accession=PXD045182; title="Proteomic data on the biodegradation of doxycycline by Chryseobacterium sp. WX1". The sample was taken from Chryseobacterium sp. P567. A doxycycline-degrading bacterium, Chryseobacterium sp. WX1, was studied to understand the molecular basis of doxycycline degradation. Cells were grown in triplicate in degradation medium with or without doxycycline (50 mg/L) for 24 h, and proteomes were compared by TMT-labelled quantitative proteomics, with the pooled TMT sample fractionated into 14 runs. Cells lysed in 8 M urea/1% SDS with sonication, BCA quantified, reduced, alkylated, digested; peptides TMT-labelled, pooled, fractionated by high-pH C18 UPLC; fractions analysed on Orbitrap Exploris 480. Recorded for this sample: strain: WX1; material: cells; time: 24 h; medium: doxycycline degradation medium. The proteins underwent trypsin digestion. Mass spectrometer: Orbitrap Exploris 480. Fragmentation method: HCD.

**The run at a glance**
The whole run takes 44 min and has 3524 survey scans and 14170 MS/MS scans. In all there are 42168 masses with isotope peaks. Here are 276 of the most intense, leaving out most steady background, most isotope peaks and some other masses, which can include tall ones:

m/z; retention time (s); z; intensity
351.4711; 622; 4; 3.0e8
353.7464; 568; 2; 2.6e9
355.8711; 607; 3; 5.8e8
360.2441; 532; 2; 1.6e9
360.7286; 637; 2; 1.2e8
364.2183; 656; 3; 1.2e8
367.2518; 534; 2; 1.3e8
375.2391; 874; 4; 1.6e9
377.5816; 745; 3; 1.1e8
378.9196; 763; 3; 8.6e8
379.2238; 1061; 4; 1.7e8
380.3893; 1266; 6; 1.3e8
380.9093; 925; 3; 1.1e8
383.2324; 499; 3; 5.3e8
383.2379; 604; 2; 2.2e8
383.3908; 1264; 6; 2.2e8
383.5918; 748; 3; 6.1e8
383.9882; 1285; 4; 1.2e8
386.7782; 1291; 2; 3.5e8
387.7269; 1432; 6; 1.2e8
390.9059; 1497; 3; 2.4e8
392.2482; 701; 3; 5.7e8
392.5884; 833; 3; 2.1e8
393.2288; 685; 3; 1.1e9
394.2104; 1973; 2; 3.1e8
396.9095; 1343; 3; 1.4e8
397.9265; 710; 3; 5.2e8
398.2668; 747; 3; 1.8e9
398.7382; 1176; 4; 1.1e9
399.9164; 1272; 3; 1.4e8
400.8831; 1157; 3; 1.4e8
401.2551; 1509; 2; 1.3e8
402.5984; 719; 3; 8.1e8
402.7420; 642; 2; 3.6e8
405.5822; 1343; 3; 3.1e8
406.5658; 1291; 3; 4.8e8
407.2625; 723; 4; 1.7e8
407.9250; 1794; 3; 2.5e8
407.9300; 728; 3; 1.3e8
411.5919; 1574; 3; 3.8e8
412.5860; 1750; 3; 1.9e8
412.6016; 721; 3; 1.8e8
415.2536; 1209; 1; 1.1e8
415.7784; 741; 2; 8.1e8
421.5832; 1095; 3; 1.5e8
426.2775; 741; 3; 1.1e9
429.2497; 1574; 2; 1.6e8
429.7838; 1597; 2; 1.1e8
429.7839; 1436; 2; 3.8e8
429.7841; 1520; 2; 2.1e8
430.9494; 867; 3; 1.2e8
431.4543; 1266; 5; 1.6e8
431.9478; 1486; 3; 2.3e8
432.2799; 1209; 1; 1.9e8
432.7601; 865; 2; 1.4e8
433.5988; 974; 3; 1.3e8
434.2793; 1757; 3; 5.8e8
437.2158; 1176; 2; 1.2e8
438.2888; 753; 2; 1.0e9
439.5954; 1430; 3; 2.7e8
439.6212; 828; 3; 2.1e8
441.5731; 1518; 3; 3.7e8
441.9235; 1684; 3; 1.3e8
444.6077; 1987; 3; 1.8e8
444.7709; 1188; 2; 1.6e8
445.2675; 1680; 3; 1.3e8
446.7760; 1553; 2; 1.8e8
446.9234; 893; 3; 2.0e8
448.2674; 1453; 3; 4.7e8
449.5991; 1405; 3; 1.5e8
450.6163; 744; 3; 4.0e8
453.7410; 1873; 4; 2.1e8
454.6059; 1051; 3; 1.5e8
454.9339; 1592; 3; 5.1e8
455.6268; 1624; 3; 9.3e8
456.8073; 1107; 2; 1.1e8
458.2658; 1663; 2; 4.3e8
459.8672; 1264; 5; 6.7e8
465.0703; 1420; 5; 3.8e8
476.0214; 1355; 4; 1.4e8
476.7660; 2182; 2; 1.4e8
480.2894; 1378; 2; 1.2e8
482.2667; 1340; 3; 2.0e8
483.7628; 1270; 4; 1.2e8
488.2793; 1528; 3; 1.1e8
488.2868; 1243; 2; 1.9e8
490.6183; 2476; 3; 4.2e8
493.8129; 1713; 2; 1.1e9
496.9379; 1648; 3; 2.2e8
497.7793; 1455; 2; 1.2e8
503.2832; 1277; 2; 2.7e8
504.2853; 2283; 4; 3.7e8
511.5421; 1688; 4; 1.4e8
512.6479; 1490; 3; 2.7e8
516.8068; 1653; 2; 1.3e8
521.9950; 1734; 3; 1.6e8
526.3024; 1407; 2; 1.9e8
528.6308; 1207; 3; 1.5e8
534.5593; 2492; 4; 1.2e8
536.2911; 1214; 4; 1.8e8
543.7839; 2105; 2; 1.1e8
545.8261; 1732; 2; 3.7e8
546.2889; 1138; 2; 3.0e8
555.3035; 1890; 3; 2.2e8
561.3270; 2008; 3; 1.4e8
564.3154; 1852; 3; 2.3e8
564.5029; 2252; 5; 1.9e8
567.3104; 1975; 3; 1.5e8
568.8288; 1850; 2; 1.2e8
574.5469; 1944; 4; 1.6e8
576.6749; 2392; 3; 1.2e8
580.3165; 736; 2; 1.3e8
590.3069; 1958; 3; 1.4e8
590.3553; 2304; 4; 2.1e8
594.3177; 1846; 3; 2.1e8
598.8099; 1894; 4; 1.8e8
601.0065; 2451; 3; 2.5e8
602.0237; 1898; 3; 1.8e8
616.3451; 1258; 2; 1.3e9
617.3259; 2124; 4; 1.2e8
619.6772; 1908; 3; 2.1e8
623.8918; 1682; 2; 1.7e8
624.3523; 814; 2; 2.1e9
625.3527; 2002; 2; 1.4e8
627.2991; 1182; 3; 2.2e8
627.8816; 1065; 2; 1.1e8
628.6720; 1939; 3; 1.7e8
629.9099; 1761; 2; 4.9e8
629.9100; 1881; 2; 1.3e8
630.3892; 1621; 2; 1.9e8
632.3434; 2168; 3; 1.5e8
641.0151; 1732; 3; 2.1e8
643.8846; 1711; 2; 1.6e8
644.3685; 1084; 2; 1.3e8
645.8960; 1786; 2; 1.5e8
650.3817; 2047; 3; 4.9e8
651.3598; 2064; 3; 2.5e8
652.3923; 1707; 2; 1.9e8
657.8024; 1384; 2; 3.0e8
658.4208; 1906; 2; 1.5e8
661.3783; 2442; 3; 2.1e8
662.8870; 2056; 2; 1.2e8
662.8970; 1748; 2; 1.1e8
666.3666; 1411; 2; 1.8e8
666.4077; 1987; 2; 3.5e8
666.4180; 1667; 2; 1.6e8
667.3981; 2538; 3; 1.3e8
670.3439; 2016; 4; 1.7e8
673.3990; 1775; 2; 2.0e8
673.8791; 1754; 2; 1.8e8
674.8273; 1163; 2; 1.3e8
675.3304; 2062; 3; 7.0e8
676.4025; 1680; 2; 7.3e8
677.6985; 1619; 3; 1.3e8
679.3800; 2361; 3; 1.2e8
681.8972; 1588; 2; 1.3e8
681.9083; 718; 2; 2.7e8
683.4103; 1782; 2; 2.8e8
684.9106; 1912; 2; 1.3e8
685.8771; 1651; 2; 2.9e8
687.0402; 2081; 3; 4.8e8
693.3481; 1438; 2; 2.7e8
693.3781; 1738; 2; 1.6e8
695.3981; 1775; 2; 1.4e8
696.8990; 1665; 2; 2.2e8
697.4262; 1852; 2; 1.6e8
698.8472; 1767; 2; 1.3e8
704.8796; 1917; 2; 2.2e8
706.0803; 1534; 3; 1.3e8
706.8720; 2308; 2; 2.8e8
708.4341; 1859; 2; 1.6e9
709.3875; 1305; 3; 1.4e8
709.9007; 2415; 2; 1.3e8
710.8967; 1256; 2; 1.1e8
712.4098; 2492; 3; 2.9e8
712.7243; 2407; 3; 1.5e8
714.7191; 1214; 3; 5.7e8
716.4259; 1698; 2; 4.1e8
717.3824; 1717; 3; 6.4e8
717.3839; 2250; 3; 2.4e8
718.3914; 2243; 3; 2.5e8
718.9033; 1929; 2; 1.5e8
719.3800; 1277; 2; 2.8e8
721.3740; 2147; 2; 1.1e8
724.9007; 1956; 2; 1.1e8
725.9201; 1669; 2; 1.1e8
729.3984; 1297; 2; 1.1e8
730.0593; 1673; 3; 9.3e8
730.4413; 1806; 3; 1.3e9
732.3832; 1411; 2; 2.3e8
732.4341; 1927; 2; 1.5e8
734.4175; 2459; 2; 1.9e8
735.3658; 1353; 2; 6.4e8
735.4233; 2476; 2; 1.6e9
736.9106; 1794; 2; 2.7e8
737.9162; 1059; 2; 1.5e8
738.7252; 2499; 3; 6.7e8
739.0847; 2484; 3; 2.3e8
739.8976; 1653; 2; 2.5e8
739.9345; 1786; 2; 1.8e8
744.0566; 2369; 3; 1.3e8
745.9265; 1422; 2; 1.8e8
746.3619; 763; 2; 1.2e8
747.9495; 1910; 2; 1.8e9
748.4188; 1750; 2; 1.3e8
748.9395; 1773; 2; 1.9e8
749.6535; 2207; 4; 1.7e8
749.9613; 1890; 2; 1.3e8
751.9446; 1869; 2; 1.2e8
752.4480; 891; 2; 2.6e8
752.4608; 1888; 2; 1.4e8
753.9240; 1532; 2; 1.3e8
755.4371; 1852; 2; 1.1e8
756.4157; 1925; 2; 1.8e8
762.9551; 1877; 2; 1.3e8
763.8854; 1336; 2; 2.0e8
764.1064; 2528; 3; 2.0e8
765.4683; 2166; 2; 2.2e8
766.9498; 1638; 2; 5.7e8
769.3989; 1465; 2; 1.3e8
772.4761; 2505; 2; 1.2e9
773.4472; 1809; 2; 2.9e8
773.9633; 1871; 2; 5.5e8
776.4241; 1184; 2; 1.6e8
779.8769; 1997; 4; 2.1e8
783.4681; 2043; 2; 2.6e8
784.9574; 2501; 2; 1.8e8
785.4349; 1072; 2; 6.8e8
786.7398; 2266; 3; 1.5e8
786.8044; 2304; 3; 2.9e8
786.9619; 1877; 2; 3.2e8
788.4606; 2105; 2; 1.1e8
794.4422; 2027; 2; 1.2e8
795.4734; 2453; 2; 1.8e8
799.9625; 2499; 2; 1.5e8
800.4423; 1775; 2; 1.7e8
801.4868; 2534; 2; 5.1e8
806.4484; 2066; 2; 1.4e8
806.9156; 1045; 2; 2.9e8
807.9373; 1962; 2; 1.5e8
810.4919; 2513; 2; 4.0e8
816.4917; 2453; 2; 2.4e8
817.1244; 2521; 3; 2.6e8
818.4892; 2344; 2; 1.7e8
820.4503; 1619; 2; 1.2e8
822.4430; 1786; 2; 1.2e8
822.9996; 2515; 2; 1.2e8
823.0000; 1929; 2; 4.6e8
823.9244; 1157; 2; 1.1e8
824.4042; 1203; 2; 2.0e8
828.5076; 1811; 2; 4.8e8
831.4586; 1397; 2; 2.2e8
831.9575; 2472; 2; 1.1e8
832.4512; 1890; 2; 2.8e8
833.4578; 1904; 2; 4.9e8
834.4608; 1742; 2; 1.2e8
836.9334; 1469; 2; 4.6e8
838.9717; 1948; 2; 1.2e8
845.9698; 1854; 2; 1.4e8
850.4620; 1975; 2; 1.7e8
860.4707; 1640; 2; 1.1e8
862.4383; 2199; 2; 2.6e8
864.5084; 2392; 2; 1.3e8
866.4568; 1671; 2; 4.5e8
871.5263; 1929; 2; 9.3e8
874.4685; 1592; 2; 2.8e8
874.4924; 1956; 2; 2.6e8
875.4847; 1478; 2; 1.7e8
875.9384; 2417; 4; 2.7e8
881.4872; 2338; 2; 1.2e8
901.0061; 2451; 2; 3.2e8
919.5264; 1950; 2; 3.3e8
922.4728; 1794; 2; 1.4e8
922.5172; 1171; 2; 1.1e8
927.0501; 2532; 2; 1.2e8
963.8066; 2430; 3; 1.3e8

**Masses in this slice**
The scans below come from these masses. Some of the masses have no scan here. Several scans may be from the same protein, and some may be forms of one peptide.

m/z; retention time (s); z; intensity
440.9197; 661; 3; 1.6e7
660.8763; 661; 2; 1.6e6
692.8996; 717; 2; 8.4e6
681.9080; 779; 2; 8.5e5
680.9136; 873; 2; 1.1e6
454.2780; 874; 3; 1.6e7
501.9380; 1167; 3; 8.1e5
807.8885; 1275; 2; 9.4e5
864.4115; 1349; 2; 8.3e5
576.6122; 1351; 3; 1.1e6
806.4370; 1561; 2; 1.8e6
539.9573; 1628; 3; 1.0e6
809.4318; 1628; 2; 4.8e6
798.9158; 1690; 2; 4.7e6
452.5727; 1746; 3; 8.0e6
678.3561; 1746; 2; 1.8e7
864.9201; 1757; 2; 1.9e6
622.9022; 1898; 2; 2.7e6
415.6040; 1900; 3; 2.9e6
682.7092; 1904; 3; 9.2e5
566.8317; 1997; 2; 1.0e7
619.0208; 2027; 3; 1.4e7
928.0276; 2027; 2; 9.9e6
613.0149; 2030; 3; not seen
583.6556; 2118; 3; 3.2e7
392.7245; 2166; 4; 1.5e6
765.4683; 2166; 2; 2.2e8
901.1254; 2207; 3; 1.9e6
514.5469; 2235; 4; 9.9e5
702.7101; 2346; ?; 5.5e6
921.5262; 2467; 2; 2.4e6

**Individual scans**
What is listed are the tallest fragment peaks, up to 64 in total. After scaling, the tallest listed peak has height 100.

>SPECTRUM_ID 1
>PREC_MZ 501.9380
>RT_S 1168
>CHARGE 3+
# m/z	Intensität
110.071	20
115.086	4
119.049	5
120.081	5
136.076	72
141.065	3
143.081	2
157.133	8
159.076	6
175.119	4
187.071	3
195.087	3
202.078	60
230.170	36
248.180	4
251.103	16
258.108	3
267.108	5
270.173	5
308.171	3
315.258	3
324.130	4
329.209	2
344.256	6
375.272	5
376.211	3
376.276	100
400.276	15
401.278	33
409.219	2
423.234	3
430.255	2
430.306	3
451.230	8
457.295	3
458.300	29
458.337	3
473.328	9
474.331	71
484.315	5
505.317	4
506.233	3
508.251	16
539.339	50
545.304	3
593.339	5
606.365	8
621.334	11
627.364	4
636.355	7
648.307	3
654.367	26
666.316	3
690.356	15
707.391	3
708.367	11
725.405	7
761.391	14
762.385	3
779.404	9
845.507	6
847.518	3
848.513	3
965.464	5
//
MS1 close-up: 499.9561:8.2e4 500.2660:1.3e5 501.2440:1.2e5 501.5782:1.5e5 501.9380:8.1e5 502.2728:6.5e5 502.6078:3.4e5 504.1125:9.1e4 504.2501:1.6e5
Likeliest peptide: ALEHGISAADYK[TMT6plex]
Reliability: 0.99
Not ruled out: -
From: TolC family protein (EU348_02915, A0A411DII2, Chryseobacterium indologenes)
Fragment ions: 376.276 y1 | 539.339 y2 | 270.173 y2^2 | 654.367 y3 | 725.405 y4 | 451.230 b4 | 508.251 b5 | 621.334 b6 | 708.367 b7 | 779.404 b8 | 965.464 b10 | 636.355 y3-18 | 707.391 y4-18 | 690.356 b7-18 | 761.391 b8-18 | 157.133 a2 | 423.234 a4 | 593.339 a6 | 115.086 int(AA-28) | 141.065 int(SA-18) | 143.081 int(AA) | 159.076 int(SA) | 187.071 int(AD) | 195.087 int(HG) | 258.108 int(AAD) | 267.108 int(EH) | 308.171 int(HGI) | 324.130 int(EHG) | 110.071 immonium H | 136.076 immonium Y | 230.170 intact tag

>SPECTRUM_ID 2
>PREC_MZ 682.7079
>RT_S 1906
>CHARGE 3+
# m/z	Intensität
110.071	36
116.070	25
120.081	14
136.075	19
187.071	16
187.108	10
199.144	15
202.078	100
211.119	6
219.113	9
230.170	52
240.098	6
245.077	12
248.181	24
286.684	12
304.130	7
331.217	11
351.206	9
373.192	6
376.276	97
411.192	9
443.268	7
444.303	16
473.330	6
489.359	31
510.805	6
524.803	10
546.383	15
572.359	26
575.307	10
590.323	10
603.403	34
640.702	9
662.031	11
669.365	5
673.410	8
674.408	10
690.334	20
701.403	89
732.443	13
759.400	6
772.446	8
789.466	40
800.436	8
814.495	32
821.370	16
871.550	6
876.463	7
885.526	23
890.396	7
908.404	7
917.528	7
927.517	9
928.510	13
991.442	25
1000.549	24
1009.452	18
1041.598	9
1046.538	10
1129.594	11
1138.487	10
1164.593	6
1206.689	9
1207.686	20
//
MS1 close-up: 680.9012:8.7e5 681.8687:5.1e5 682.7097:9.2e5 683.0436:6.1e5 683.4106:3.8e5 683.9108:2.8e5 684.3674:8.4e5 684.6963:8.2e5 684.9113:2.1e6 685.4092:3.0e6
Likeliest peptide: [TMT6plex]-TLQEIADEQGENIK[TMT6plex]
Reliability: 0.99
Not ruled out: -
From: RNA polymerase subunit sigma-24 (AOB46_01095, A0A0N0IXW9, Chryseobacterium indologenes)
Fragment ions: 376.276 y1 | 489.359 y2 | 603.403 y3 | 732.443 y4 | 789.466 y5 | 917.528 y6 | 331.217 b1 | 444.303 b2 | 572.359 b3 | 701.403 b4 | 814.495 b5 | 885.526 b6 | 1000.549 b7 | 1129.594 b8 | 772.446 y5-17 | 673.410 a4 | 230.170 intact tag

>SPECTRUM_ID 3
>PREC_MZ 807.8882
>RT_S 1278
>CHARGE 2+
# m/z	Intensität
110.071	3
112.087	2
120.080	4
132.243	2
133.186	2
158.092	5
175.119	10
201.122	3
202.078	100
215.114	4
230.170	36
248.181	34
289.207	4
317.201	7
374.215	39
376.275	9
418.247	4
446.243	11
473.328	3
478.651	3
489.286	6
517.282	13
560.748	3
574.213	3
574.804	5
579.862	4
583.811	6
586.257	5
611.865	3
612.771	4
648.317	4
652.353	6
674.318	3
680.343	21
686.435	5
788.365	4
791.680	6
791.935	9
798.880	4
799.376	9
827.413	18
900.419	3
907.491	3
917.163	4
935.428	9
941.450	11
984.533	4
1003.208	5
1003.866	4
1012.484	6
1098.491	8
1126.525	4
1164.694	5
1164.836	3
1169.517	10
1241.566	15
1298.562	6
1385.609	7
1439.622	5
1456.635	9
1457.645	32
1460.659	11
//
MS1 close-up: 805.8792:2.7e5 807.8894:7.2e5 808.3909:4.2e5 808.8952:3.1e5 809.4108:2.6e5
Likeliest peptide: [TMT6plex]-SEAYFNANDAAGR
Reliability: 0.99
Not ruled out: -
From: SCP domain-containing protein (EU348_15680, A0A411DQ95, Chryseobacterium indologenes)
Fragment ions: 175.119 y1 | 374.215 y4 | 674.318 y7 | 788.365 y8 | 935.428 y9 | 1098.491 y10 | 1169.517 y11 | 1298.562 y12 | 317.201 b1 | 446.243 b2 | 517.282 b3 | 680.343 b4 | 827.413 b5 | 941.450 b6 | 1012.484 b7 | 1126.525 b8 | 1241.566 b9 | 158.092 y1-17 | 215.114 y2-17 | 586.257 y6-17 | 289.207 a1 | 418.247 a2 | 489.286 a3 | 798.880 p-18^2 | 799.376 p-17^2 | 112.087 immonium R-17 | 120.080 immonium F | 230.170 intact tag

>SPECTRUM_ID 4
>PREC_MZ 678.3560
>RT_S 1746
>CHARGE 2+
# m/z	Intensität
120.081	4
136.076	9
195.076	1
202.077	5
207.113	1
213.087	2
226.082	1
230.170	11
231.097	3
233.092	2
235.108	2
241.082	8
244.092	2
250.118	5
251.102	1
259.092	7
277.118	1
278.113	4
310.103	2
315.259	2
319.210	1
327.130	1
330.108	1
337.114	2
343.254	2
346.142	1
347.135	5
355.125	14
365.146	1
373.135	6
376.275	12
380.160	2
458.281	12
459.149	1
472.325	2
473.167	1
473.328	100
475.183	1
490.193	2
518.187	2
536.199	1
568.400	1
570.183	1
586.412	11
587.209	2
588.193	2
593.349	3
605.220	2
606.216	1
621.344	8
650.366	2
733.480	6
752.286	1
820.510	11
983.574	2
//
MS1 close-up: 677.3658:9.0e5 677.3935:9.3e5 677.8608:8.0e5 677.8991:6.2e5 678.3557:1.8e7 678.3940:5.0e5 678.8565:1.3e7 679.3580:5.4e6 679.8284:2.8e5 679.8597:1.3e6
Likeliest peptide: EENYSFIPK[TMT6plex]
Reliability: 0.99
Not ruled out: -
From: Phosphoserine aminotransferase (serC, A0A0N0ZVB0, Chryseobacterium indologenes)
Fragment ions: 376.275 y1 | 473.328 y2 | 586.412 y3 | 733.480 y4 | 820.510 y5 | 983.574 y6 | 259.092 b2 | 373.135 b3 | 536.199 b4 | 568.400 y3-18 | 241.082 b2-18 | 355.125 b3-18 | 518.187 b4-18 | 605.220 b5-18 | 752.286 b6-18 | 231.097 a2 | 207.113 int(SF-28) | 226.082 int(EN-18) | 233.092 int(YS-18) | 235.108 int(SF) | 244.092 int(EN) | 250.118 int(NY-28) | 251.102 int(YS) | 278.113 int(NY) | 347.135 int(NYS-18) | 365.146 int(NYS) | 120.081 immonium F | 136.076 immonium Y | 230.170 intact tag

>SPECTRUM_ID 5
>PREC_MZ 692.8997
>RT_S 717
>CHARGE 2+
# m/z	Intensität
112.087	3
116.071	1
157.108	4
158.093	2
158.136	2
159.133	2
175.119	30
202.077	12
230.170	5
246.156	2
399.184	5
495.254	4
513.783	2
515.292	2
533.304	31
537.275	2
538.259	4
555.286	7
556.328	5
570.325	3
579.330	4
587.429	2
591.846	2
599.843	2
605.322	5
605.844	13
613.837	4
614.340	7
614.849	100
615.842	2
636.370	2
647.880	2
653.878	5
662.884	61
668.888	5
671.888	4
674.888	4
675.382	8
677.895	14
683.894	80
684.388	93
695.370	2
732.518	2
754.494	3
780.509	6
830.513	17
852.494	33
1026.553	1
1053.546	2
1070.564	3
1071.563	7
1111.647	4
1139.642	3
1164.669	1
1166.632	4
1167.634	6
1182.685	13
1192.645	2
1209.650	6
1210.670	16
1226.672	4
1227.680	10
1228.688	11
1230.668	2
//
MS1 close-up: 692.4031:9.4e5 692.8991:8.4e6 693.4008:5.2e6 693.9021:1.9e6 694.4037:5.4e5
Likeliest peptide: [TMT6plex]-K[TMT6plex]QDSSIAR with a sodium ion in place of a proton (+21.982 Da); the site is not settled
Reliability: 0.90
Not ruled out: -
From: Large ribosomal subunit protein uL22 (rplV, A0A0N0ZX59, Chryseobacterium indologenes)
Fragment ions: 175.119 y1 | 246.156 y2 | 533.304 y5 | 587.429 b1 | 852.494 b3 | 1026.553 b5 | 513.783 b5^2 | 1139.642 b6 | 570.325 b6^2 | 1210.670 b7 | 605.844 b7^2 | 157.108 y1-18 | 158.093 y1-17 | 515.292 y5-18 | 1111.647 a6 | 1182.685 a7 | 683.894 p-18^2 | 684.388 p-17^2 | 112.087 immonium R-17 | 230.170 intact tag

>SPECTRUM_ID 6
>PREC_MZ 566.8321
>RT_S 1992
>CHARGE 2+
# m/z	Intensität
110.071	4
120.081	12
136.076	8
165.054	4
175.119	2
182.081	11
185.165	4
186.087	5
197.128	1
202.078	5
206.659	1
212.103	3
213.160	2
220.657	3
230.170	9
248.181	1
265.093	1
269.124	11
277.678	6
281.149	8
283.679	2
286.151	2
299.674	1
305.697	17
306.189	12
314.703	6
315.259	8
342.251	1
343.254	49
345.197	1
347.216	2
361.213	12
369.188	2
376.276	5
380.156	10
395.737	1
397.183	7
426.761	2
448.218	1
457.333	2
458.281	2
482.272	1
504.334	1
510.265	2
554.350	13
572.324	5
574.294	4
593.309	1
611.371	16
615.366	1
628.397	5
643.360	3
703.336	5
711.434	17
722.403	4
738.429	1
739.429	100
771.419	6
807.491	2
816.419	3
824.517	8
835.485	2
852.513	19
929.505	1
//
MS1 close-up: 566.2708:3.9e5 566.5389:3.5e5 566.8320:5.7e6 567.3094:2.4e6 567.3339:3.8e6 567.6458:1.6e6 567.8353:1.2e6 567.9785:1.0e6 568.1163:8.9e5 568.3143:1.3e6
Likeliest peptide: [TMT6plex]-IPNGQIVY
Reliability: 0.99
Not ruled out: -
From: VWA domain-containing protein (EU348_11680, A0A411DND8, Chryseobacterium indologenes)
Fragment ions: 182.081 y1 | 281.149 y2 | 343.254 b1 | 554.350 b3 | 611.371 b4 | 739.429 b5 | 852.513 b6 | 722.403 b5-17 | 835.485 b6-17 | 315.259 a1 | 711.434 a5 | 824.517 a6 | 185.165 int(IV-28) | 186.087 int(GQ) | 212.103 int(PN) | 213.160 int(IV) | 269.124 int(PNG) | 397.183 int(PNGQ) | 510.265 int(PNGQI) | 136.076 immonium Y | 230.170 intact tag

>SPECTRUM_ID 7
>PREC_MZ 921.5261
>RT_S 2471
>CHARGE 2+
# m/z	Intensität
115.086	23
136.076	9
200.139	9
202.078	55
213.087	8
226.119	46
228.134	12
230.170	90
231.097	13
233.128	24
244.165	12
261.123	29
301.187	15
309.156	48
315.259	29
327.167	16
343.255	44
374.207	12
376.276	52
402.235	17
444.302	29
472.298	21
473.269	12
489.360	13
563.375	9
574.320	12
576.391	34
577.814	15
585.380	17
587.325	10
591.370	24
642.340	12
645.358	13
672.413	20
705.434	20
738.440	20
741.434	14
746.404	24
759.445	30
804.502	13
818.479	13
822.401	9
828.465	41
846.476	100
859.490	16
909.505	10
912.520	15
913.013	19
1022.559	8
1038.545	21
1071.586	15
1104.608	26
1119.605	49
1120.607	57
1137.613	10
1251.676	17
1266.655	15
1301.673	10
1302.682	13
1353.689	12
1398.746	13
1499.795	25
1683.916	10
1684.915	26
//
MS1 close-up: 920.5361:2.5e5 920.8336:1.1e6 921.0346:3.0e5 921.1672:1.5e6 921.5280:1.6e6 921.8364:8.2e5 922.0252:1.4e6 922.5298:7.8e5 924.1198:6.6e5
Likeliest peptide: [TMT6plex]-ITFFGNEVESIK[TMT6plex]
Reliability: 0.99
Not ruled out: -
From: Transcription-repair-coupling factor (mfd, A0A411DR78, Chryseobacterium indologenes)
Fragment ions: 376.276 y1 | 489.360 y2 | 576.391 y3 | 705.434 y4 | 804.502 y5 | 1104.608 y8 | 1251.676 y9 | 1398.746 y10 | 1499.795 y11 | 343.255 b1 | 444.302 b2 | 591.370 b3 | 738.440 b4 | 909.505 b6 | 1038.545 b7 | 1137.613 b8 | 1266.655 b9 | 1353.689 b10 | 1119.605 b8-18 | 315.259 a1 | 563.375 a3 | 912.520 p-18^2 | 913.013 p-17^2 | 230.170 intact tag | 1120.607 b8-18+i

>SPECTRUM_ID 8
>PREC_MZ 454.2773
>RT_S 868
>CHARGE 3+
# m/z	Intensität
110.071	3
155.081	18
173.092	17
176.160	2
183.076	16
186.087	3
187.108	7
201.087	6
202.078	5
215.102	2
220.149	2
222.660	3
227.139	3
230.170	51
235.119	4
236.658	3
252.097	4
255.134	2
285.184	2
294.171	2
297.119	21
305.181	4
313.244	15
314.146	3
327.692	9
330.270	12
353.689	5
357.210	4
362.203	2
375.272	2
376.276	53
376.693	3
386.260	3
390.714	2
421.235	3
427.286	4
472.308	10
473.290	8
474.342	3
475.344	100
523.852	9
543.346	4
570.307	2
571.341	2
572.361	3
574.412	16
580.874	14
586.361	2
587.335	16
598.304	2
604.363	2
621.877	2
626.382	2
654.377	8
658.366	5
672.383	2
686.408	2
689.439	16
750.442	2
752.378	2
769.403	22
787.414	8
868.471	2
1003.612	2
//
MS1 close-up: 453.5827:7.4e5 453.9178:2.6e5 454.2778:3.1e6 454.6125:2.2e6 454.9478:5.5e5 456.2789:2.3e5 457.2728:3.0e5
Likeliest peptide: EANK[TMT6plex]DVVK[TMT6plex]
Reliability: 0.99
Not ruled out: -
From: Large ribosomal subunit protein uL22 (rplV, A0A0N0ZX59, Chryseobacterium indologenes)
Fragment ions: 376.276 y1 | 475.344 y2 | 574.412 y3 | 689.439 y4 | 523.852 y5^2 | 580.874 y6^2 | 201.087 b2 | 672.383 b4 | 787.414 b5 | 572.361 y6-17^2 | 183.076 b2-18 | 297.119 b3-18 | 654.377 b4-18 | 327.692 b4-18^2 | 769.403 b5-18 | 868.471 b6-18 | 173.092 a2 | 186.087 int(AN) | 187.108 int(DV-28) | 215.102 int(DV) | 472.308 int(NK[TMT6plex]) | 473.290 int(K[TMT6plex]D) | 543.346 int(ANK[TMT6plex]) | 587.335 int(NK[TMT6plex]D) | 230.170 intact tag

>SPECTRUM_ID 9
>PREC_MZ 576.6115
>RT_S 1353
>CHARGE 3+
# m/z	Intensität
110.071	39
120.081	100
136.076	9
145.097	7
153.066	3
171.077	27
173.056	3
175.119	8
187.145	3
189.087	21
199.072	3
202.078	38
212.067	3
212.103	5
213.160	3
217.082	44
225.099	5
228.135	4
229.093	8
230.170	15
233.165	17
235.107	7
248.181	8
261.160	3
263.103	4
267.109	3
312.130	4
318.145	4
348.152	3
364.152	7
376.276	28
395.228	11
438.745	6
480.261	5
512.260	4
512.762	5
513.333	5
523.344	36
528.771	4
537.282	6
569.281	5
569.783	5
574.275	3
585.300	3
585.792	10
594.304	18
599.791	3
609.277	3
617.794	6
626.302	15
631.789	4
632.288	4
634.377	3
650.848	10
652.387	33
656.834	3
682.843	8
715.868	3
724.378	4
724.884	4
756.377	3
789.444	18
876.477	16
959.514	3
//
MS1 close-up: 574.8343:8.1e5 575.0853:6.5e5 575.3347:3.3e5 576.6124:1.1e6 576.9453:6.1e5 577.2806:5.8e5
Likeliest peptide: TDFINNM[Oxidation]SHEFK[TMT6plex]
Reliability: 0.99
Not ruled out: -
From: histidine kinase (EU348_17770, A0A411DRG4, Chryseobacterium indologenes)
Fragment ions: 376.276 y1 | 523.344 y2 | 652.387 y3 | 789.444 y4 | 395.228 y4^2 | 876.477 y5 | 438.745 y5^2 | 512.260 y6^2 | 569.281 y7^2 | 626.302 y8^2 | 682.843 y9^2 | 756.377 y10^2 | 217.082 b2 | 364.152 b3 | 634.377 y3-18 | 959.514 y6-64 | 480.261 y6-64^2 | 537.282 y7-64^2 | 594.304 y8-64^2 | 617.794 y8-17^2 | 650.848 y9-64^2 | 724.378 y10-64^2 | 199.072 b2-18 | 189.087 a2 | 225.099 int(SH) | 228.135 int(IN) | 229.093 int(NN) | 233.165 int(FI-28) | 235.107 int(DF-28) | 261.160 int(FI) | 263.103 int(DF) | 267.109 int(HE) | 110.071 immonium H | 120.081 immonium F | 230.170 intact tag | 512.762 y6^2+i | 569.783 y7^2+i | 724.884 y10-64^2+i

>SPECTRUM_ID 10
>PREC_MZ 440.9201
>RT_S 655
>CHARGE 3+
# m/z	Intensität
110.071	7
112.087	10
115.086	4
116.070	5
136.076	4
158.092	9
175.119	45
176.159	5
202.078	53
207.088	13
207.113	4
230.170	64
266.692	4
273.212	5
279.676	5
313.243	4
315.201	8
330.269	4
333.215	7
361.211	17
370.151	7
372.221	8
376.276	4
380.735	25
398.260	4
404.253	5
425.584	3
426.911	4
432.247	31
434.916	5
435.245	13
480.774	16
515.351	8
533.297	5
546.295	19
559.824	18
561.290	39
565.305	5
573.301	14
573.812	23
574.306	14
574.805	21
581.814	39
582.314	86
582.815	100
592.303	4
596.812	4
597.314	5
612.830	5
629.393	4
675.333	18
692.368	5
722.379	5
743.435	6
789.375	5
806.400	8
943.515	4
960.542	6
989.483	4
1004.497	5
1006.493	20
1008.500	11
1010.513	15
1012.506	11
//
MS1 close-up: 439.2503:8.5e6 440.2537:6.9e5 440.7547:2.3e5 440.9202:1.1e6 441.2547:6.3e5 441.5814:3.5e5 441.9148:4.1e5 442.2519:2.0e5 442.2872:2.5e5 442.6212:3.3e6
Likeliest peptide: [TMT6plex]-MAENNK[TMT6plex]R
Reliability: 0.98
Not ruled out: -
From: VWA domain-containing protein (EU348_11680, A0A411DND8, Chryseobacterium indologenes)
Fragment ions: 175.119 y1 | 266.692 y2^2 | 380.735 y4^2 | 960.542 y6 | 480.774 y6^2 | 361.211 b1 | 432.247 b2 | 561.290 b3 | 675.333 b4 | 789.375 b5 | 158.092 y1-17 | 515.351 y2-17 | 629.393 y3-17 | 315.201 y3-17^2 | 743.435 y4-17 | 372.221 y4-17^2 | 943.515 y6-17 | 565.305 b6-17^2 | 333.215 a1 | 404.253 a2 | 533.297 a3 | 434.916 p-18^3 | 435.245 p-17^3 | 112.087 immonium R-17 | 230.170 intact tag

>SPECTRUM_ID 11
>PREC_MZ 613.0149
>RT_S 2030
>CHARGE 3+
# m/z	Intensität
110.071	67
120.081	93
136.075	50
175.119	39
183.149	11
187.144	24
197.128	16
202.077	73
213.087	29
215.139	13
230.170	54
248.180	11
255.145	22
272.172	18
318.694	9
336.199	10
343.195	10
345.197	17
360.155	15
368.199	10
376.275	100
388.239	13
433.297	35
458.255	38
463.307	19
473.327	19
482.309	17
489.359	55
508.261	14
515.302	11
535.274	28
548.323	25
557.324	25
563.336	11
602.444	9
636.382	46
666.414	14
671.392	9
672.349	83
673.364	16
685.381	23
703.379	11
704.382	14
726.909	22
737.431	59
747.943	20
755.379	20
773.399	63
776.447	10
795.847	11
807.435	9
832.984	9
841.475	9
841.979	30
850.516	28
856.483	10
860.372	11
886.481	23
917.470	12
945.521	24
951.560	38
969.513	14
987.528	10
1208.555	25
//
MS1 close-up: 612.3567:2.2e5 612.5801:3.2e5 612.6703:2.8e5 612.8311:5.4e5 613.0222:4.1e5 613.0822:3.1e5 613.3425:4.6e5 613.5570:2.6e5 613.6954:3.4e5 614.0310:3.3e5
Likeliest peptide: [TMT6plex]-NNVDTLTLTAT[Dehydrated]PIPR
Reliability: 0.85
Not ruled out: -
From: Transcription-repair-coupling factor (mfd, A0A411DR78, Chryseobacterium indologenes)
Fragment ions: 175.119 y1 | 272.172 y2 | 482.309 y4 | 636.382 y6 | 318.694 y6^2 | 737.431 y7 | 850.516 y8 | 951.560 y9 | 458.255 b2 | 557.324 b3 | 672.349 b4 | 773.399 b5 | 886.481 b6 | 987.528 b7 | 255.145 y2-17 | 548.323 y5-17 | 969.513 b7-18 | 230.170 intact tag

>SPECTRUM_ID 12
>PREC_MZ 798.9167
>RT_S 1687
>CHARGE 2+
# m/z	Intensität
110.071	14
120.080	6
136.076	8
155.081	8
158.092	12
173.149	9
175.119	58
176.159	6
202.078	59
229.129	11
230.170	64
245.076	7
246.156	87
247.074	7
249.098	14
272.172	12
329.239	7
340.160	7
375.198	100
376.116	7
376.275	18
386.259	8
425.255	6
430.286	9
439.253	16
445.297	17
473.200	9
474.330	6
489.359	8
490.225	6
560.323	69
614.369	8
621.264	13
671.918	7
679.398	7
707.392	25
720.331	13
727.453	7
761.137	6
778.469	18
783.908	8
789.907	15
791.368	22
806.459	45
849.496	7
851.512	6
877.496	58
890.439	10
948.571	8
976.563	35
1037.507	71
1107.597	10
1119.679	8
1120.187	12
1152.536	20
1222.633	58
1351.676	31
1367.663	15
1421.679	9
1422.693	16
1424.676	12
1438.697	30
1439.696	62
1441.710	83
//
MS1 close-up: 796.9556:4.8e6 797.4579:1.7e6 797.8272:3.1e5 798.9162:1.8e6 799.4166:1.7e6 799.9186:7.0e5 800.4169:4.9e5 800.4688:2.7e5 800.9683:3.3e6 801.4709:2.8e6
Likeliest peptide: SK[TMT6plex]DFVAVMDEAR
Reliability: 0.99
Not ruled out: -
From: Phosphoserine aminotransferase (serC, A0A0N0ZVB0, Chryseobacterium indologenes)
Fragment ions: 175.119 y1 | 246.156 y2 | 375.198 y3 | 490.225 y4 | 621.264 y5 | 720.331 y6 | 791.368 y7 | 890.439 y8 | 1037.507 y9 | 1152.536 y10 | 445.297 b2 | 560.323 b3 | 707.392 b4 | 806.459 b5 | 877.496 b6 | 439.253 b6^2 | 976.563 b7 | 1107.597 b8 | 1222.633 b9 | 1351.676 b10 | 158.092 y1-17 | 229.129 y2-17 | 473.200 y4-17 | 679.398 a4 | 778.469 a5 | 849.496 a6 | 948.571 a7 | 789.907 p-18^2 | 245.076 int(DE) | 247.074 int(MD) | 376.116 int(MDE) | 120.080 immonium F | 230.170 intact tag

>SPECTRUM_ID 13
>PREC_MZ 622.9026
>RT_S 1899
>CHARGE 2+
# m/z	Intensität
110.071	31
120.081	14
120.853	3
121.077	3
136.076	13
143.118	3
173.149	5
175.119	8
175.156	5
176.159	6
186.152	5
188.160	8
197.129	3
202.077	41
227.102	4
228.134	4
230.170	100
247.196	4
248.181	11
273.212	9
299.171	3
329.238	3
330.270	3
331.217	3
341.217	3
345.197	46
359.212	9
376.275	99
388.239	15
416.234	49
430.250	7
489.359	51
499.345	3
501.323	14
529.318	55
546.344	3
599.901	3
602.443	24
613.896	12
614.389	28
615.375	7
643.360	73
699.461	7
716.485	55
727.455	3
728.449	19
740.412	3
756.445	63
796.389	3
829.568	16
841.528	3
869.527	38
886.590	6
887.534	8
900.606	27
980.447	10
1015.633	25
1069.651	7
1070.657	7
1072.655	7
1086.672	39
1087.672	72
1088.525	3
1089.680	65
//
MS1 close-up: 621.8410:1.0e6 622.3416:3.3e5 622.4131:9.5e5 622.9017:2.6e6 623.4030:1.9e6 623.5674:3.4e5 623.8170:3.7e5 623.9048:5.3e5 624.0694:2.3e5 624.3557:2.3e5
Likeliest peptide: [TMT6plex]-EAVNLLK[TMT6plex]
Reliability: 0.80
Not ruled out: -
From: Transcription-repair-coupling factor (mfd, A0A411DR78, Chryseobacterium indologenes), if the peptide is right
Fragment ions: 376.275 y1 | 489.359 y2 | 602.443 y3 | 716.485 y4 | 886.590 y6 | 359.212 b1 | 430.250 b2 | 529.318 b3 | 643.360 b4 | 756.445 b5 | 869.527 b6 | 699.461 y4-17 | 331.217 a1 | 501.323 a3 | 728.449 a5 | 841.528 a6 | 613.896 p-18^2 | 614.389 p-17^2 | 228.134 int(NL) | 341.217 int(NLL) | 230.170 intact tag

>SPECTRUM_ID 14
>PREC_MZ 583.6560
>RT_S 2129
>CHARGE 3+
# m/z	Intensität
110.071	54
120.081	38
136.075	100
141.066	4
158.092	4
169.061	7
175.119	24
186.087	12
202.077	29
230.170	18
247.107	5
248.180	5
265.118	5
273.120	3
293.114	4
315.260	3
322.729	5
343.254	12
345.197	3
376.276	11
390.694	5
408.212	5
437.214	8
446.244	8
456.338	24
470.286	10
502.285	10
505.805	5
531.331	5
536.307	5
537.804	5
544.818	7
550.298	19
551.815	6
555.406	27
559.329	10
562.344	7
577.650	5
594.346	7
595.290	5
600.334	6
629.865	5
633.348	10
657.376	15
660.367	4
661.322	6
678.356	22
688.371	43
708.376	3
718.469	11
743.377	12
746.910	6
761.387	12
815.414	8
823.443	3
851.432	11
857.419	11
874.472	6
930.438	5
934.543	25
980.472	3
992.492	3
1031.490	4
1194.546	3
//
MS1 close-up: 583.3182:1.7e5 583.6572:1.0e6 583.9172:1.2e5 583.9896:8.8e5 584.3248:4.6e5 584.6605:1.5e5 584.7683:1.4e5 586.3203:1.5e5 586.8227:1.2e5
Likeliest peptide: [TMT6plex]-LLVYTDHQIFDR
Reliability: 0.50
Not ruled out: [TMT6plex]-ILVYTDHQIFDR, probability 0.50
Leucine and isoleucine cannot be told apart here.
From: Transcription-repair-coupling factor (mfd, A0A411DR78, Chryseobacterium indologenes)
Fragment ions, assuming the first: 175.119 y1 | 437.214 y3 | 550.298 y4 | 678.356 y5 | 815.414 y6 | 408.212 y6^2 | 930.438 y7 | 1031.490 y8 | 1194.546 y9 | 343.254 b1 | 456.338 b2 | 555.406 b3 | 718.469 b4 | 934.543 b6 | 536.307 b7^2 | 600.334 b8^2 | 158.092 y1-17 | 273.120 y2-17 | 315.260 a1 | 577.650 p-18^3 | 247.107 int(YT-18) | 265.118 int(YT) | 110.071 immonium H | 120.081 immonium F | 136.075 immonium Y | 230.170 intact tag

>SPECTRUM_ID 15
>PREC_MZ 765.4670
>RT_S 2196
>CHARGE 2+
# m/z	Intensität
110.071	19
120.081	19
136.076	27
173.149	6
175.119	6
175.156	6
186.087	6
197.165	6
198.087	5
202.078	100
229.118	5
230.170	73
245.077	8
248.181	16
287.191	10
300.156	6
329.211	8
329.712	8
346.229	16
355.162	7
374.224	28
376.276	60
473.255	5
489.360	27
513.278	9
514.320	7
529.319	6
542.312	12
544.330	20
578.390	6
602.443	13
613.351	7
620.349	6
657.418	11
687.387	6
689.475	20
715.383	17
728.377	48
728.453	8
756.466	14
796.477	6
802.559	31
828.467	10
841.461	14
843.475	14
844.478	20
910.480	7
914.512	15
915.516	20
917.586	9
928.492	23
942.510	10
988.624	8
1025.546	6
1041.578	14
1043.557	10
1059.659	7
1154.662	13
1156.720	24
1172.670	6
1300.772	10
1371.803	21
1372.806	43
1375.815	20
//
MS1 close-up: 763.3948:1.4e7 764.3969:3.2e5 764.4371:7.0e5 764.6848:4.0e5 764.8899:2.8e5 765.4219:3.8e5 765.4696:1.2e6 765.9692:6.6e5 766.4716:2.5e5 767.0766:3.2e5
Likeliest peptide: [TMT6plex]-GSPAADLSILK[TMT6plex]
Reliability: 0.99
Not ruled out: -
From: SCP domain-containing protein (EU348_15680, A0A411DQ95, Chryseobacterium indologenes)
Fragment ions: 376.276 y1 | 489.360 y2 | 602.443 y3 | 689.475 y4 | 802.559 y5 | 917.586 y6 | 988.624 y7 | 1059.659 y8 | 1156.720 y9 | 287.191 b1 | 374.224 b2 | 542.312 b4 | 613.351 b5 | 728.377 b6 | 841.461 b7 | 928.492 b8 | 1041.578 b9 | 1154.662 b10 | 910.480 b8-18 | 346.229 a2 | 514.320 a4 | 756.466 p-18^2 | 300.156 int(ADL) | 355.162 int(PAAD) | 230.170 intact tag

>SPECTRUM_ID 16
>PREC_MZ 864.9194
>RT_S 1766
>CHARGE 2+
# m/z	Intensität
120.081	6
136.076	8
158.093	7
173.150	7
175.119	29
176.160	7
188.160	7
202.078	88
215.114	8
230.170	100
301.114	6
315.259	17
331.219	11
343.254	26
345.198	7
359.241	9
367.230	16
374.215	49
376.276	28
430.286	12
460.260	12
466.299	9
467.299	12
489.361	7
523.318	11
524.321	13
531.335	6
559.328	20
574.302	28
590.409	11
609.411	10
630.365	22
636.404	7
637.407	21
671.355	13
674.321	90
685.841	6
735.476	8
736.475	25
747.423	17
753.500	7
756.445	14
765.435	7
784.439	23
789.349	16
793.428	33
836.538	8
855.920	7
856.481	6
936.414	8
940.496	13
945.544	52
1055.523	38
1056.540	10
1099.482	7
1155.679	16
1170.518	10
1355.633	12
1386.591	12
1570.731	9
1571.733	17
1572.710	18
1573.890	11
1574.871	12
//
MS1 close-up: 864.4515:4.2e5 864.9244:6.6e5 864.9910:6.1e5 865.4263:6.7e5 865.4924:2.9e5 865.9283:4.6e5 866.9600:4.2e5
Against scan 3, this peptide measures about 114.06 Da heavier. The peaks in common include that scan's y1, y4 and y7. Shifted by that mass: scan 3's b6 to 1055.523 (b7 here), b9 to 1355.633 (b10 here).
Likeliest peptide: [TMT6plex]-LSEAYFN[Deamidated]ANDAAGR
Reliability: 0.99
Not ruled out: -
From: SCP domain-containing protein (EU348_15680, A0A411DQ95, Chryseobacterium indologenes)
Fragment ions: 175.119 y1 | 374.215 y4 | 674.321 y7 | 789.349 y8 | 936.414 y9 | 1099.482 y10 | 1170.518 y11 | 1386.591 y13 | 343.254 b1 | 430.286 b2 | 559.328 b3 | 630.365 b4 | 793.428 b5 | 940.496 b6 | 1055.523 b7 | 1355.633 b10 | 158.093 y1-17 | 215.114 y2-17 | 315.259 a1 | 531.335 a3 | 765.435 a5 | 855.920 p-18^2 | 301.114 int(N[Deamidated]AN) | 120.081 immonium F | 136.076 immonium Y | 230.170 intact tag

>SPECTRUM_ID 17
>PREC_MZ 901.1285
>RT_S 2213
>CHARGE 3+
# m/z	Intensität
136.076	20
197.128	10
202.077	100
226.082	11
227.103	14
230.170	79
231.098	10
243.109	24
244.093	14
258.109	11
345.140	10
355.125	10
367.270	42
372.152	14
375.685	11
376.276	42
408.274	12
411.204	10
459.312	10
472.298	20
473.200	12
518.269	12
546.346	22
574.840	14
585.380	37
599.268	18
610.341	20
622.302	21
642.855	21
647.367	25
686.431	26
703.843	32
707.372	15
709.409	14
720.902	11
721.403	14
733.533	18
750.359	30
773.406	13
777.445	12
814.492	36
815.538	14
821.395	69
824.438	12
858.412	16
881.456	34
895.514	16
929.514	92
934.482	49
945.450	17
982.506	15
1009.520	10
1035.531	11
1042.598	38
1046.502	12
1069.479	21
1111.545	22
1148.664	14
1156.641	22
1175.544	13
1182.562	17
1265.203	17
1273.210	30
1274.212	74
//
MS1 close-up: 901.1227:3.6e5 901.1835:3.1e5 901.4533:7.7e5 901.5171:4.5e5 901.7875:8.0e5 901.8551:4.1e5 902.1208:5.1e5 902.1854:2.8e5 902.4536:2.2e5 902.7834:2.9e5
Likeliest peptide: [TMT6plex]-ELLTQDINQEIETGDYSM[Oxidation]K[TMT6plex]
Reliability: 0.99
Not ruled out: -
From: histidine kinase (EU348_17770, A0A411DRG4, Chryseobacterium indologenes)
Fragment ions: 376.276 y1 | 610.341 y3 | 773.406 y4 | 945.450 y6 | 1046.502 y7 | 1175.544 y8 | 472.298 b2 | 585.380 b3 | 686.431 b4 | 814.492 b5 | 929.514 b6 | 1042.598 b7 | 1156.641 b8 | 459.312 y2-64 | 546.346 y3-64 | 709.409 y4-64 | 824.438 y5-64 | 881.456 y6-64 | 982.506 y7-64 | 1111.545 y8-64 | 345.140 int(TQD) | 372.152 int(NQE) | 136.076 immonium Y | 230.170 intact tag

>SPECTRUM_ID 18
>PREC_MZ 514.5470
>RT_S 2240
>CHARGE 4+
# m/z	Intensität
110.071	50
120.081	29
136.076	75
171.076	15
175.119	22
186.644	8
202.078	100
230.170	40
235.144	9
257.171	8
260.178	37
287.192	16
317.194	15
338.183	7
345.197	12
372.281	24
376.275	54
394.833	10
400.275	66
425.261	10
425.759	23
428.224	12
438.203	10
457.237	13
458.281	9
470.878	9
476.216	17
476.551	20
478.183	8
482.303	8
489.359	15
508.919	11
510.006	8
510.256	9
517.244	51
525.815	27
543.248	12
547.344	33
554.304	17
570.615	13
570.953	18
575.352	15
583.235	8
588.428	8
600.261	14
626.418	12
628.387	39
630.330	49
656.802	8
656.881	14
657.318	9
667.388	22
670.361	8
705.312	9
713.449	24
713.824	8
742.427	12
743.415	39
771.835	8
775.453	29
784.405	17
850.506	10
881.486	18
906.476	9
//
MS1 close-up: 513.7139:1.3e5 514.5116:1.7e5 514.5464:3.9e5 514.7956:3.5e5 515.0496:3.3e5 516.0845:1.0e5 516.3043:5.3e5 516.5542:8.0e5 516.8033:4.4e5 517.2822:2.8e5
Likeliest peptide: [TMT6plex]-N[Deamidated]GDLLYVSIHSLHK[TMT6plex]
Reliability: 0.99
Not ruled out: -
From: Transcription-repair-coupling factor (mfd, A0A411DR78, Chryseobacterium indologenes)
Fragment ions: 376.275 y1 | 257.171 y2^2 | 626.418 y3 | 713.449 y4 | 850.506 y5 | 425.759 y5^2 | 482.303 y6^2 | 525.815 y7^2 | 575.352 y8^2 | 656.881 y9^2 | 345.197 b1 | 517.244 b3 | 630.330 b4 | 743.415 b5 | 906.476 b6 | 338.183 int(SIH) | 110.071 immonium H | 136.076 immonium Y | 230.170 intact tag

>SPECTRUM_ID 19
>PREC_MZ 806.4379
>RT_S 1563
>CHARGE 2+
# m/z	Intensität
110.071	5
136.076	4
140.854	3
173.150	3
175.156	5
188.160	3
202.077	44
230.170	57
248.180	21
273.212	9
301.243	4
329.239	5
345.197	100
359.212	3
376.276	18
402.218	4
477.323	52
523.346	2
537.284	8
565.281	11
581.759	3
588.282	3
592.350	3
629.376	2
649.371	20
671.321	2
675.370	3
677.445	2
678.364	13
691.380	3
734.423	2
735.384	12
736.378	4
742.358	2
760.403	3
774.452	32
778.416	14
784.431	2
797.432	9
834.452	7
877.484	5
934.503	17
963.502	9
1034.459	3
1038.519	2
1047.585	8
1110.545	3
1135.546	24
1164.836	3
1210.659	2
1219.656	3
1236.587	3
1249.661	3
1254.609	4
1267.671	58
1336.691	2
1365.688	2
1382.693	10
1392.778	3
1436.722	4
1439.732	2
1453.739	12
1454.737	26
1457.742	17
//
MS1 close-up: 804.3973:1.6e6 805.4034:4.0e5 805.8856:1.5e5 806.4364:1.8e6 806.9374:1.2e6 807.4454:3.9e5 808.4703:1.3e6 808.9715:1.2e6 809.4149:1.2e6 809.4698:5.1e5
Likeliest peptide: [TMT6plex]-N[Deamidated]GYLGVEGDTK[TMT6plex]
Reliability: 0.99
Not ruled out: -
From: SCP domain-containing protein (EU348_15680, A0A411DQ95, Chryseobacterium indologenes)
Fragment ions: 376.276 y1 | 477.323 y2 | 592.350 y3 | 649.371 y4 | 778.416 y5 | 877.484 y6 | 934.503 y7 | 1047.585 y8 | 1210.659 y9 | 1267.671 y10 | 345.197 b1 | 402.218 b2 | 565.281 b3 | 678.364 b4 | 735.384 b5 | 834.452 b6 | 963.502 b7 | 1135.546 b9 | 1236.587 b10 | 760.403 y5-18 | 1249.661 y10-18 | 537.284 a3 | 797.432 p-18^2 | 136.076 immonium Y | 230.170 intact tag

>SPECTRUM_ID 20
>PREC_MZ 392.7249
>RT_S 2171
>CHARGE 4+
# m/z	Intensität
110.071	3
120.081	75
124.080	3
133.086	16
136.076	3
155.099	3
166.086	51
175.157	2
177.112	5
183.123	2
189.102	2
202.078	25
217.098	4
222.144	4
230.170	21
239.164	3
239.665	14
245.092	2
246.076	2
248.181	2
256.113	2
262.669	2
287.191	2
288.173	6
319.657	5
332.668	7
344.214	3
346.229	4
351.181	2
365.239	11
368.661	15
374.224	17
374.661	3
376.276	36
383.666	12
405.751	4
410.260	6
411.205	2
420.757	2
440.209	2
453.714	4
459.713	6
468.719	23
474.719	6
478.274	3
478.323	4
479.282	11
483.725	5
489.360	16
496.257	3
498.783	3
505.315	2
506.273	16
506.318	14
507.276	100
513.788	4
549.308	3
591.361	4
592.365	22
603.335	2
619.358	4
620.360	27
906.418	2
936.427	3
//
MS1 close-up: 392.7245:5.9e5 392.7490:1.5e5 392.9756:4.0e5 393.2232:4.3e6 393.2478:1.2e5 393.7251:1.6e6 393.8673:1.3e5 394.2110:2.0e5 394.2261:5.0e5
Likeliest peptide: [TMT6plex]-GSPAADLSILK[TMT6plex] and a calcium ion in place of two protons (+37.947 Da), position not fixed by the fragments
Reliability: 0.40
Not ruled out: -
From: SCP domain-containing protein (EU348_15680, A0A411DQ95, Chryseobacterium indologenes), if the peptide is right
Fragment ions: 376.276 y1 | 489.360 y2 | 478.274 y6^2 | 513.788 y7^2 | 549.308 y8^2 | 287.191 b1 | 374.224 b2 | 346.229 a2 | 230.170 intact tag

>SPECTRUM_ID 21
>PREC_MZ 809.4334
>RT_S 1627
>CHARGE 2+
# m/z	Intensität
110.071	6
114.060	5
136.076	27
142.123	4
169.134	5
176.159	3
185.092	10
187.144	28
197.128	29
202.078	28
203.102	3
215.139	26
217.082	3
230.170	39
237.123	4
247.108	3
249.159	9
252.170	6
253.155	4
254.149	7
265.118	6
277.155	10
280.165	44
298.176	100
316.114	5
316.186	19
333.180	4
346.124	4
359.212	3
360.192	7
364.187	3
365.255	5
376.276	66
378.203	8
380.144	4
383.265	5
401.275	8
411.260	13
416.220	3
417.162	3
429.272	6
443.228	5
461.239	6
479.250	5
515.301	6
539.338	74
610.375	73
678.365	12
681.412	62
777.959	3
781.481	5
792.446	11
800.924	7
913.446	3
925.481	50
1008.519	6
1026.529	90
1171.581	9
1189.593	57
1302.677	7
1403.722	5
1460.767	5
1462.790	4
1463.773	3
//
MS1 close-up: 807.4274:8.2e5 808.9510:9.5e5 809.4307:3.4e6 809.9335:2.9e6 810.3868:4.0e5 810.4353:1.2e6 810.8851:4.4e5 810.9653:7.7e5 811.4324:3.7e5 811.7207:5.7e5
Likeliest peptide: LTTLYTDEAAYK[TMT6plex]
Reliability: 0.99
Not ruled out: -
From: histidine kinase (EU348_17770, A0A411DRG4, Chryseobacterium indologenes)
Fragment ions: 376.276 y1 | 539.338 y2 | 610.375 y3 | 681.412 y4 | 925.481 y6 | 1026.529 y7 | 1189.593 y8 | 1302.677 y9 | 1403.722 y10 | 215.139 b2 | 316.186 b3 | 429.272 b4 | 792.446 y5-18 | 1008.519 y7-18 | 1171.581 y8-18 | 197.128 b2-18 | 298.176 b3-18 | 411.260 b4-18 | 187.144 a2 | 401.275 a4 | 800.924 p-17^2 | 185.092 int(TT-18) | 203.102 int(TT) | 217.082 int(TD) | 237.123 int(YT-28) | 247.108 int(YT-18) | 249.159 int(LY-28) | 265.118 int(YT) | 277.155 int(LY) | 316.114 int(DEA) | 346.124 int(TDE) | 360.192 int(TLY-18) | 378.203 int(TLY) | 380.144 int(YTD) | 417.162 int(TDEA) | 479.250 int(TTLY) | 136.076 immonium Y | 230.170 intact tag

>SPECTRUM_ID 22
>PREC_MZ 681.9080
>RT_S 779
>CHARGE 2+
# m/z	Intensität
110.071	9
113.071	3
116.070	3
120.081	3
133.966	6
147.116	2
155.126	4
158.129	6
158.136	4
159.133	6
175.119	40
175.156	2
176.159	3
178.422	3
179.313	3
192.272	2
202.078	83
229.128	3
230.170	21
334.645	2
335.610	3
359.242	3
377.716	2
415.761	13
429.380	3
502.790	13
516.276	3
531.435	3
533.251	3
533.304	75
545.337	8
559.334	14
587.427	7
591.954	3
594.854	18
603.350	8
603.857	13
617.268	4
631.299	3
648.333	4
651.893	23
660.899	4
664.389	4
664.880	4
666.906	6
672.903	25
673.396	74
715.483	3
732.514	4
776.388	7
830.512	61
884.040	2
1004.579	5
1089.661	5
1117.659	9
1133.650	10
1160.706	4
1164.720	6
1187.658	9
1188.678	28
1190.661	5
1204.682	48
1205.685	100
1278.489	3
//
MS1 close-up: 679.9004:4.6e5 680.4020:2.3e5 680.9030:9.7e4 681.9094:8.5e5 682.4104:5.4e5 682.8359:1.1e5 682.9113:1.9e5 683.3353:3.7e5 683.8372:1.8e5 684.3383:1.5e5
Compared with scan 5, this peptide measures about 21.98 Da lighter. Recurring here: scan 5's b1, y1 and y5. Moved by the same mass, divided by the ion's charge: scan 5's b3 to 830.512, b5 to 1004.579, b5^2 to 502.790, b6 to 1117.659, b6^2 to 559.334.
Likeliest peptide: [TMT6plex]-K[TMT6plex]QDSSIAR
Reliability: 0.98
Not ruled out: -
From: Large ribosomal subunit protein uL22 (rplV, A0A0N0ZX59, Chryseobacterium indologenes)
Fragment ions: 175.119 y1 | 359.242 y3 | 533.304 y5 | 648.333 y6 | 776.388 y7 | 587.427 b1 | 715.483 b2 | 830.512 b3 | 1004.579 b5 | 502.790 b5^2 | 1117.659 b6 | 559.334 b6^2 | 594.854 b7^2 | 229.128 y2-17 | 516.276 y5-17 | 631.299 y6-17 | 1089.661 a6 | 672.903 p-18^2 | 673.396 p-17^2 | 230.170 intact tag

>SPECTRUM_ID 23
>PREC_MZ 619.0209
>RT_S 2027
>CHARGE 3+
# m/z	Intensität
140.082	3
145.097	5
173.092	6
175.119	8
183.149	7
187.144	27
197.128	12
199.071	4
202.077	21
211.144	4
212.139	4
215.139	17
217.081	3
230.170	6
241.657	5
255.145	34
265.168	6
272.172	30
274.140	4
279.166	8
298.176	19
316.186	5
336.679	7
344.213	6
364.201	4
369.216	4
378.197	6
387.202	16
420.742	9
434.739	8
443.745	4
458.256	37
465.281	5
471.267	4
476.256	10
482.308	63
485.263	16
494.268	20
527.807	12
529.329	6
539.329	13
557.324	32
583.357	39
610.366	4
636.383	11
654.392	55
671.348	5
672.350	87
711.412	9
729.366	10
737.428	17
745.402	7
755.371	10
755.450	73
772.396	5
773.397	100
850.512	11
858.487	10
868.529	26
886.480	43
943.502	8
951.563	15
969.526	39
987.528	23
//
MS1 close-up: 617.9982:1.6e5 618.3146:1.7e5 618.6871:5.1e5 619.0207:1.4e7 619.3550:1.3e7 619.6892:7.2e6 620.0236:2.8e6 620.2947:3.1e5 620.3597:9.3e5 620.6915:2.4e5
Relative to scan 11, the neutral mass is about 18.02 Da heavier. Recurring here: scan 11's b3, b4, b5, b6, b7, y1, y2 and y4. Moved by the same mass: scan 11's y6 to 654.392, y8 to 868.529.
Likeliest peptide: [TMT6plex]-NNVDTLTLTATPIPR
Reliability: 0.99
Not ruled out: -
From: Transcription-repair-coupling factor (mfd, A0A411DR78, Chryseobacterium indologenes)
Fragment ions: 175.119 y1 | 272.172 y2 | 482.308 y4 | 241.657 y4^2 | 583.357 y5 | 654.392 y6 | 868.529 y8 | 344.213 b1 | 458.256 b2 | 557.324 b3 | 672.350 b4 | 773.397 b5 | 886.480 b6 | 987.528 b7 | 255.145 y2-17 | 465.281 y4-17 | 636.383 y6-18 | 737.428 y7-18 | 369.216 y7-18^2 | 850.512 y8-18 | 951.563 y9-18 | 969.526 b7-18 | 529.329 a3 | 745.402 a5 | 858.487 a6 | 145.097 int(TA-28) | 173.092 int(TA) | 183.149 int(PI-28) | 187.144 int(TL-28) | 197.128 int(TL-18) | 199.071 int(DT-18) | 211.144 int(PI) | 215.139 int(TL) | 217.081 int(DT) | 274.140 int(TAT) | 298.176 int(TLT-18) | 316.186 int(TLT) | 230.170 intact tag

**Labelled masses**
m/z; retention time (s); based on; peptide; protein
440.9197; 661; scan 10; [TMT6plex]-MAENNK[TMT6plex]R; VWA domain-containing protein (A0A411DND8)
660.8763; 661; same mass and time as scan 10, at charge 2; [TMT6plex]-MAENNK[TMT6plex]R; VWA domain-containing protein (A0A411DND8)
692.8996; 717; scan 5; [TMT6plex]-K[TMT6plex]QDSSIAR and a sodium ion in place of a proton (+21.982 Da), position not fixed by the fragments; rplV
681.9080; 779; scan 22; [TMT6plex]-K[TMT6plex]QDSSIAR; rplV
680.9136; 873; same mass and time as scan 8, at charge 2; EANK[TMT6plex]DVVK[TMT6plex]; rplV
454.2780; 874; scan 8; EANK[TMT6plex]DVVK[TMT6plex]; rplV
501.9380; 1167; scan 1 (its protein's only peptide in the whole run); ALEHGISAADYK[TMT6plex]; TolC family protein (A0A411DII2) (rests on one peptide)
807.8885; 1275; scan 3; [TMT6plex]-SEAYFNANDAAGR; SCP domain-containing protein (A0A411DQ95)
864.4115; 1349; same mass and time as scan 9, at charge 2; TDFINNM[Oxidation]SHEFK[TMT6plex]; histidine kinase (A0A411DRG4)
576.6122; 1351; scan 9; TDFINNM[Oxidation]SHEFK[TMT6plex]; histidine kinase (A0A411DRG4)
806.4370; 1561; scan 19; [TMT6plex]-N[Deamidated]GYLGVEGDTK[TMT6plex]; SCP domain-containing protein (A0A411DQ95)
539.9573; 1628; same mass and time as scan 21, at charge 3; LTTLYTDEAAYK[TMT6plex]; histidine kinase (A0A411DRG4)
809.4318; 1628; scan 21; LTTLYTDEAAYK[TMT6plex]; histidine kinase (A0A411DRG4)
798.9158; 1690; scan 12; SK[TMT6plex]DFVAVMDEAR; serC
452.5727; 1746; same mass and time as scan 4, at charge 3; EENYSFIPK[TMT6plex]; serC
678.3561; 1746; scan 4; EENYSFIPK[TMT6plex]; serC
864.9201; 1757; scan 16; [TMT6plex]-LSEAYFN[Deamidated]ANDAAGR; SCP domain-containing protein (A0A411DQ95)
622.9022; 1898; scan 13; [TMT6plex]-EAVNLLK[TMT6plex] (uncertain); mfd, if the peptide is right
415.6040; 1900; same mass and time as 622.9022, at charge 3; [TMT6plex]-EAVNLLK[TMT6plex] (uncertain); mfd, if the peptide is right
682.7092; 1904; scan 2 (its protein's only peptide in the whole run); [TMT6plex]-TLQEIADEQGENIK[TMT6plex]; RNA polymerase subunit sigma-24 (A0A0N0IXW9) (rests on one peptide)
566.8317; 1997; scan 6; [TMT6plex]-IPNGQIVY; VWA domain-containing protein (A0A411DND8)
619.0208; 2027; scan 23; [TMT6plex]-NNVDTLTLTATPIPR; mfd
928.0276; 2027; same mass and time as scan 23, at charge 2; [TMT6plex]-NNVDTLTLTATPIPR; mfd
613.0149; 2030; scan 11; [TMT6plex]-NNVDTLTLTAT[Dehydrated]PIPR; mfd
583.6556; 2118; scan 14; [TMT6plex]-LLVYTDHQIFDR (I or L uncertain); mfd
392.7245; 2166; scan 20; [TMT6plex]-GSPAADLSILK[TMT6plex] and a calcium ion in place of two protons (+37.947 Da), position not fixed by the fragments (only a guess); SCP domain-containing protein (A0A411DQ95), if the peptide is right
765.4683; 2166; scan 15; [TMT6plex]-GSPAADLSILK[TMT6plex]; SCP domain-containing protein (A0A411DQ95)
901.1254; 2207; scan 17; [TMT6plex]-ELLTQDINQEIETGDYSM[Oxidation]K[TMT6plex]; histidine kinase (A0A411DRG4)
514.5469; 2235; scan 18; [TMT6plex]-N[Deamidated]GDLLYVSIHSLHK[TMT6plex]; mfd
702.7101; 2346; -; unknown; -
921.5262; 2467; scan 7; [TMT6plex]-ITFFGNEVESIK[TMT6plex]; mfd

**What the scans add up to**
- Scans 3, 15, 16 and 19: 4 peptides of SCP domain-containing protein (EU348_15680, A0A411DQ95, Chryseobacterium indologenes). These scans cover residues 24-34, 130-140 and 152-165 of its 193 residues. Scan 20 may belong here too.
- Scans 4 and 12: 2 peptides of Phosphoserine aminotransferase (serC, A0A0N0ZVB0, Chryseobacterium indologenes). These scans cover residues 43-54 and 124-132 of its 354 residues.
- Scans 5, 8 and 22: 2 peptides of Large ribosomal subunit protein uL22 (rplV, A0A0N0ZX59, Chryseobacterium indologenes). These scans cover residues 5-12 and 14-21 of its 132 residues.
- Scans 6 and 10: 2 peptides of VWA domain-containing protein (EU348_11680, A0A411DND8, Chryseobacterium indologenes). These scans cover residues 181-188 and 192-198 of its 801 residues.
- Scans 7, 11, 14, 18 and 23: 4 peptides of Transcription-repair-coupling factor (mfd, A0A411DR78, Chryseobacterium indologenes). These scans cover residues 200-211, 400-411, 473-486 and 705-719 of its 1122 residues. Scan 13 may belong here too.
- Scans 9, 17 and 21: 3 peptides of histidine kinase (EU348_17770, A0A411DRG4, Chryseobacterium indologenes). These scans cover residues 121-132, 141-159 and 291-302 of its 514 residues.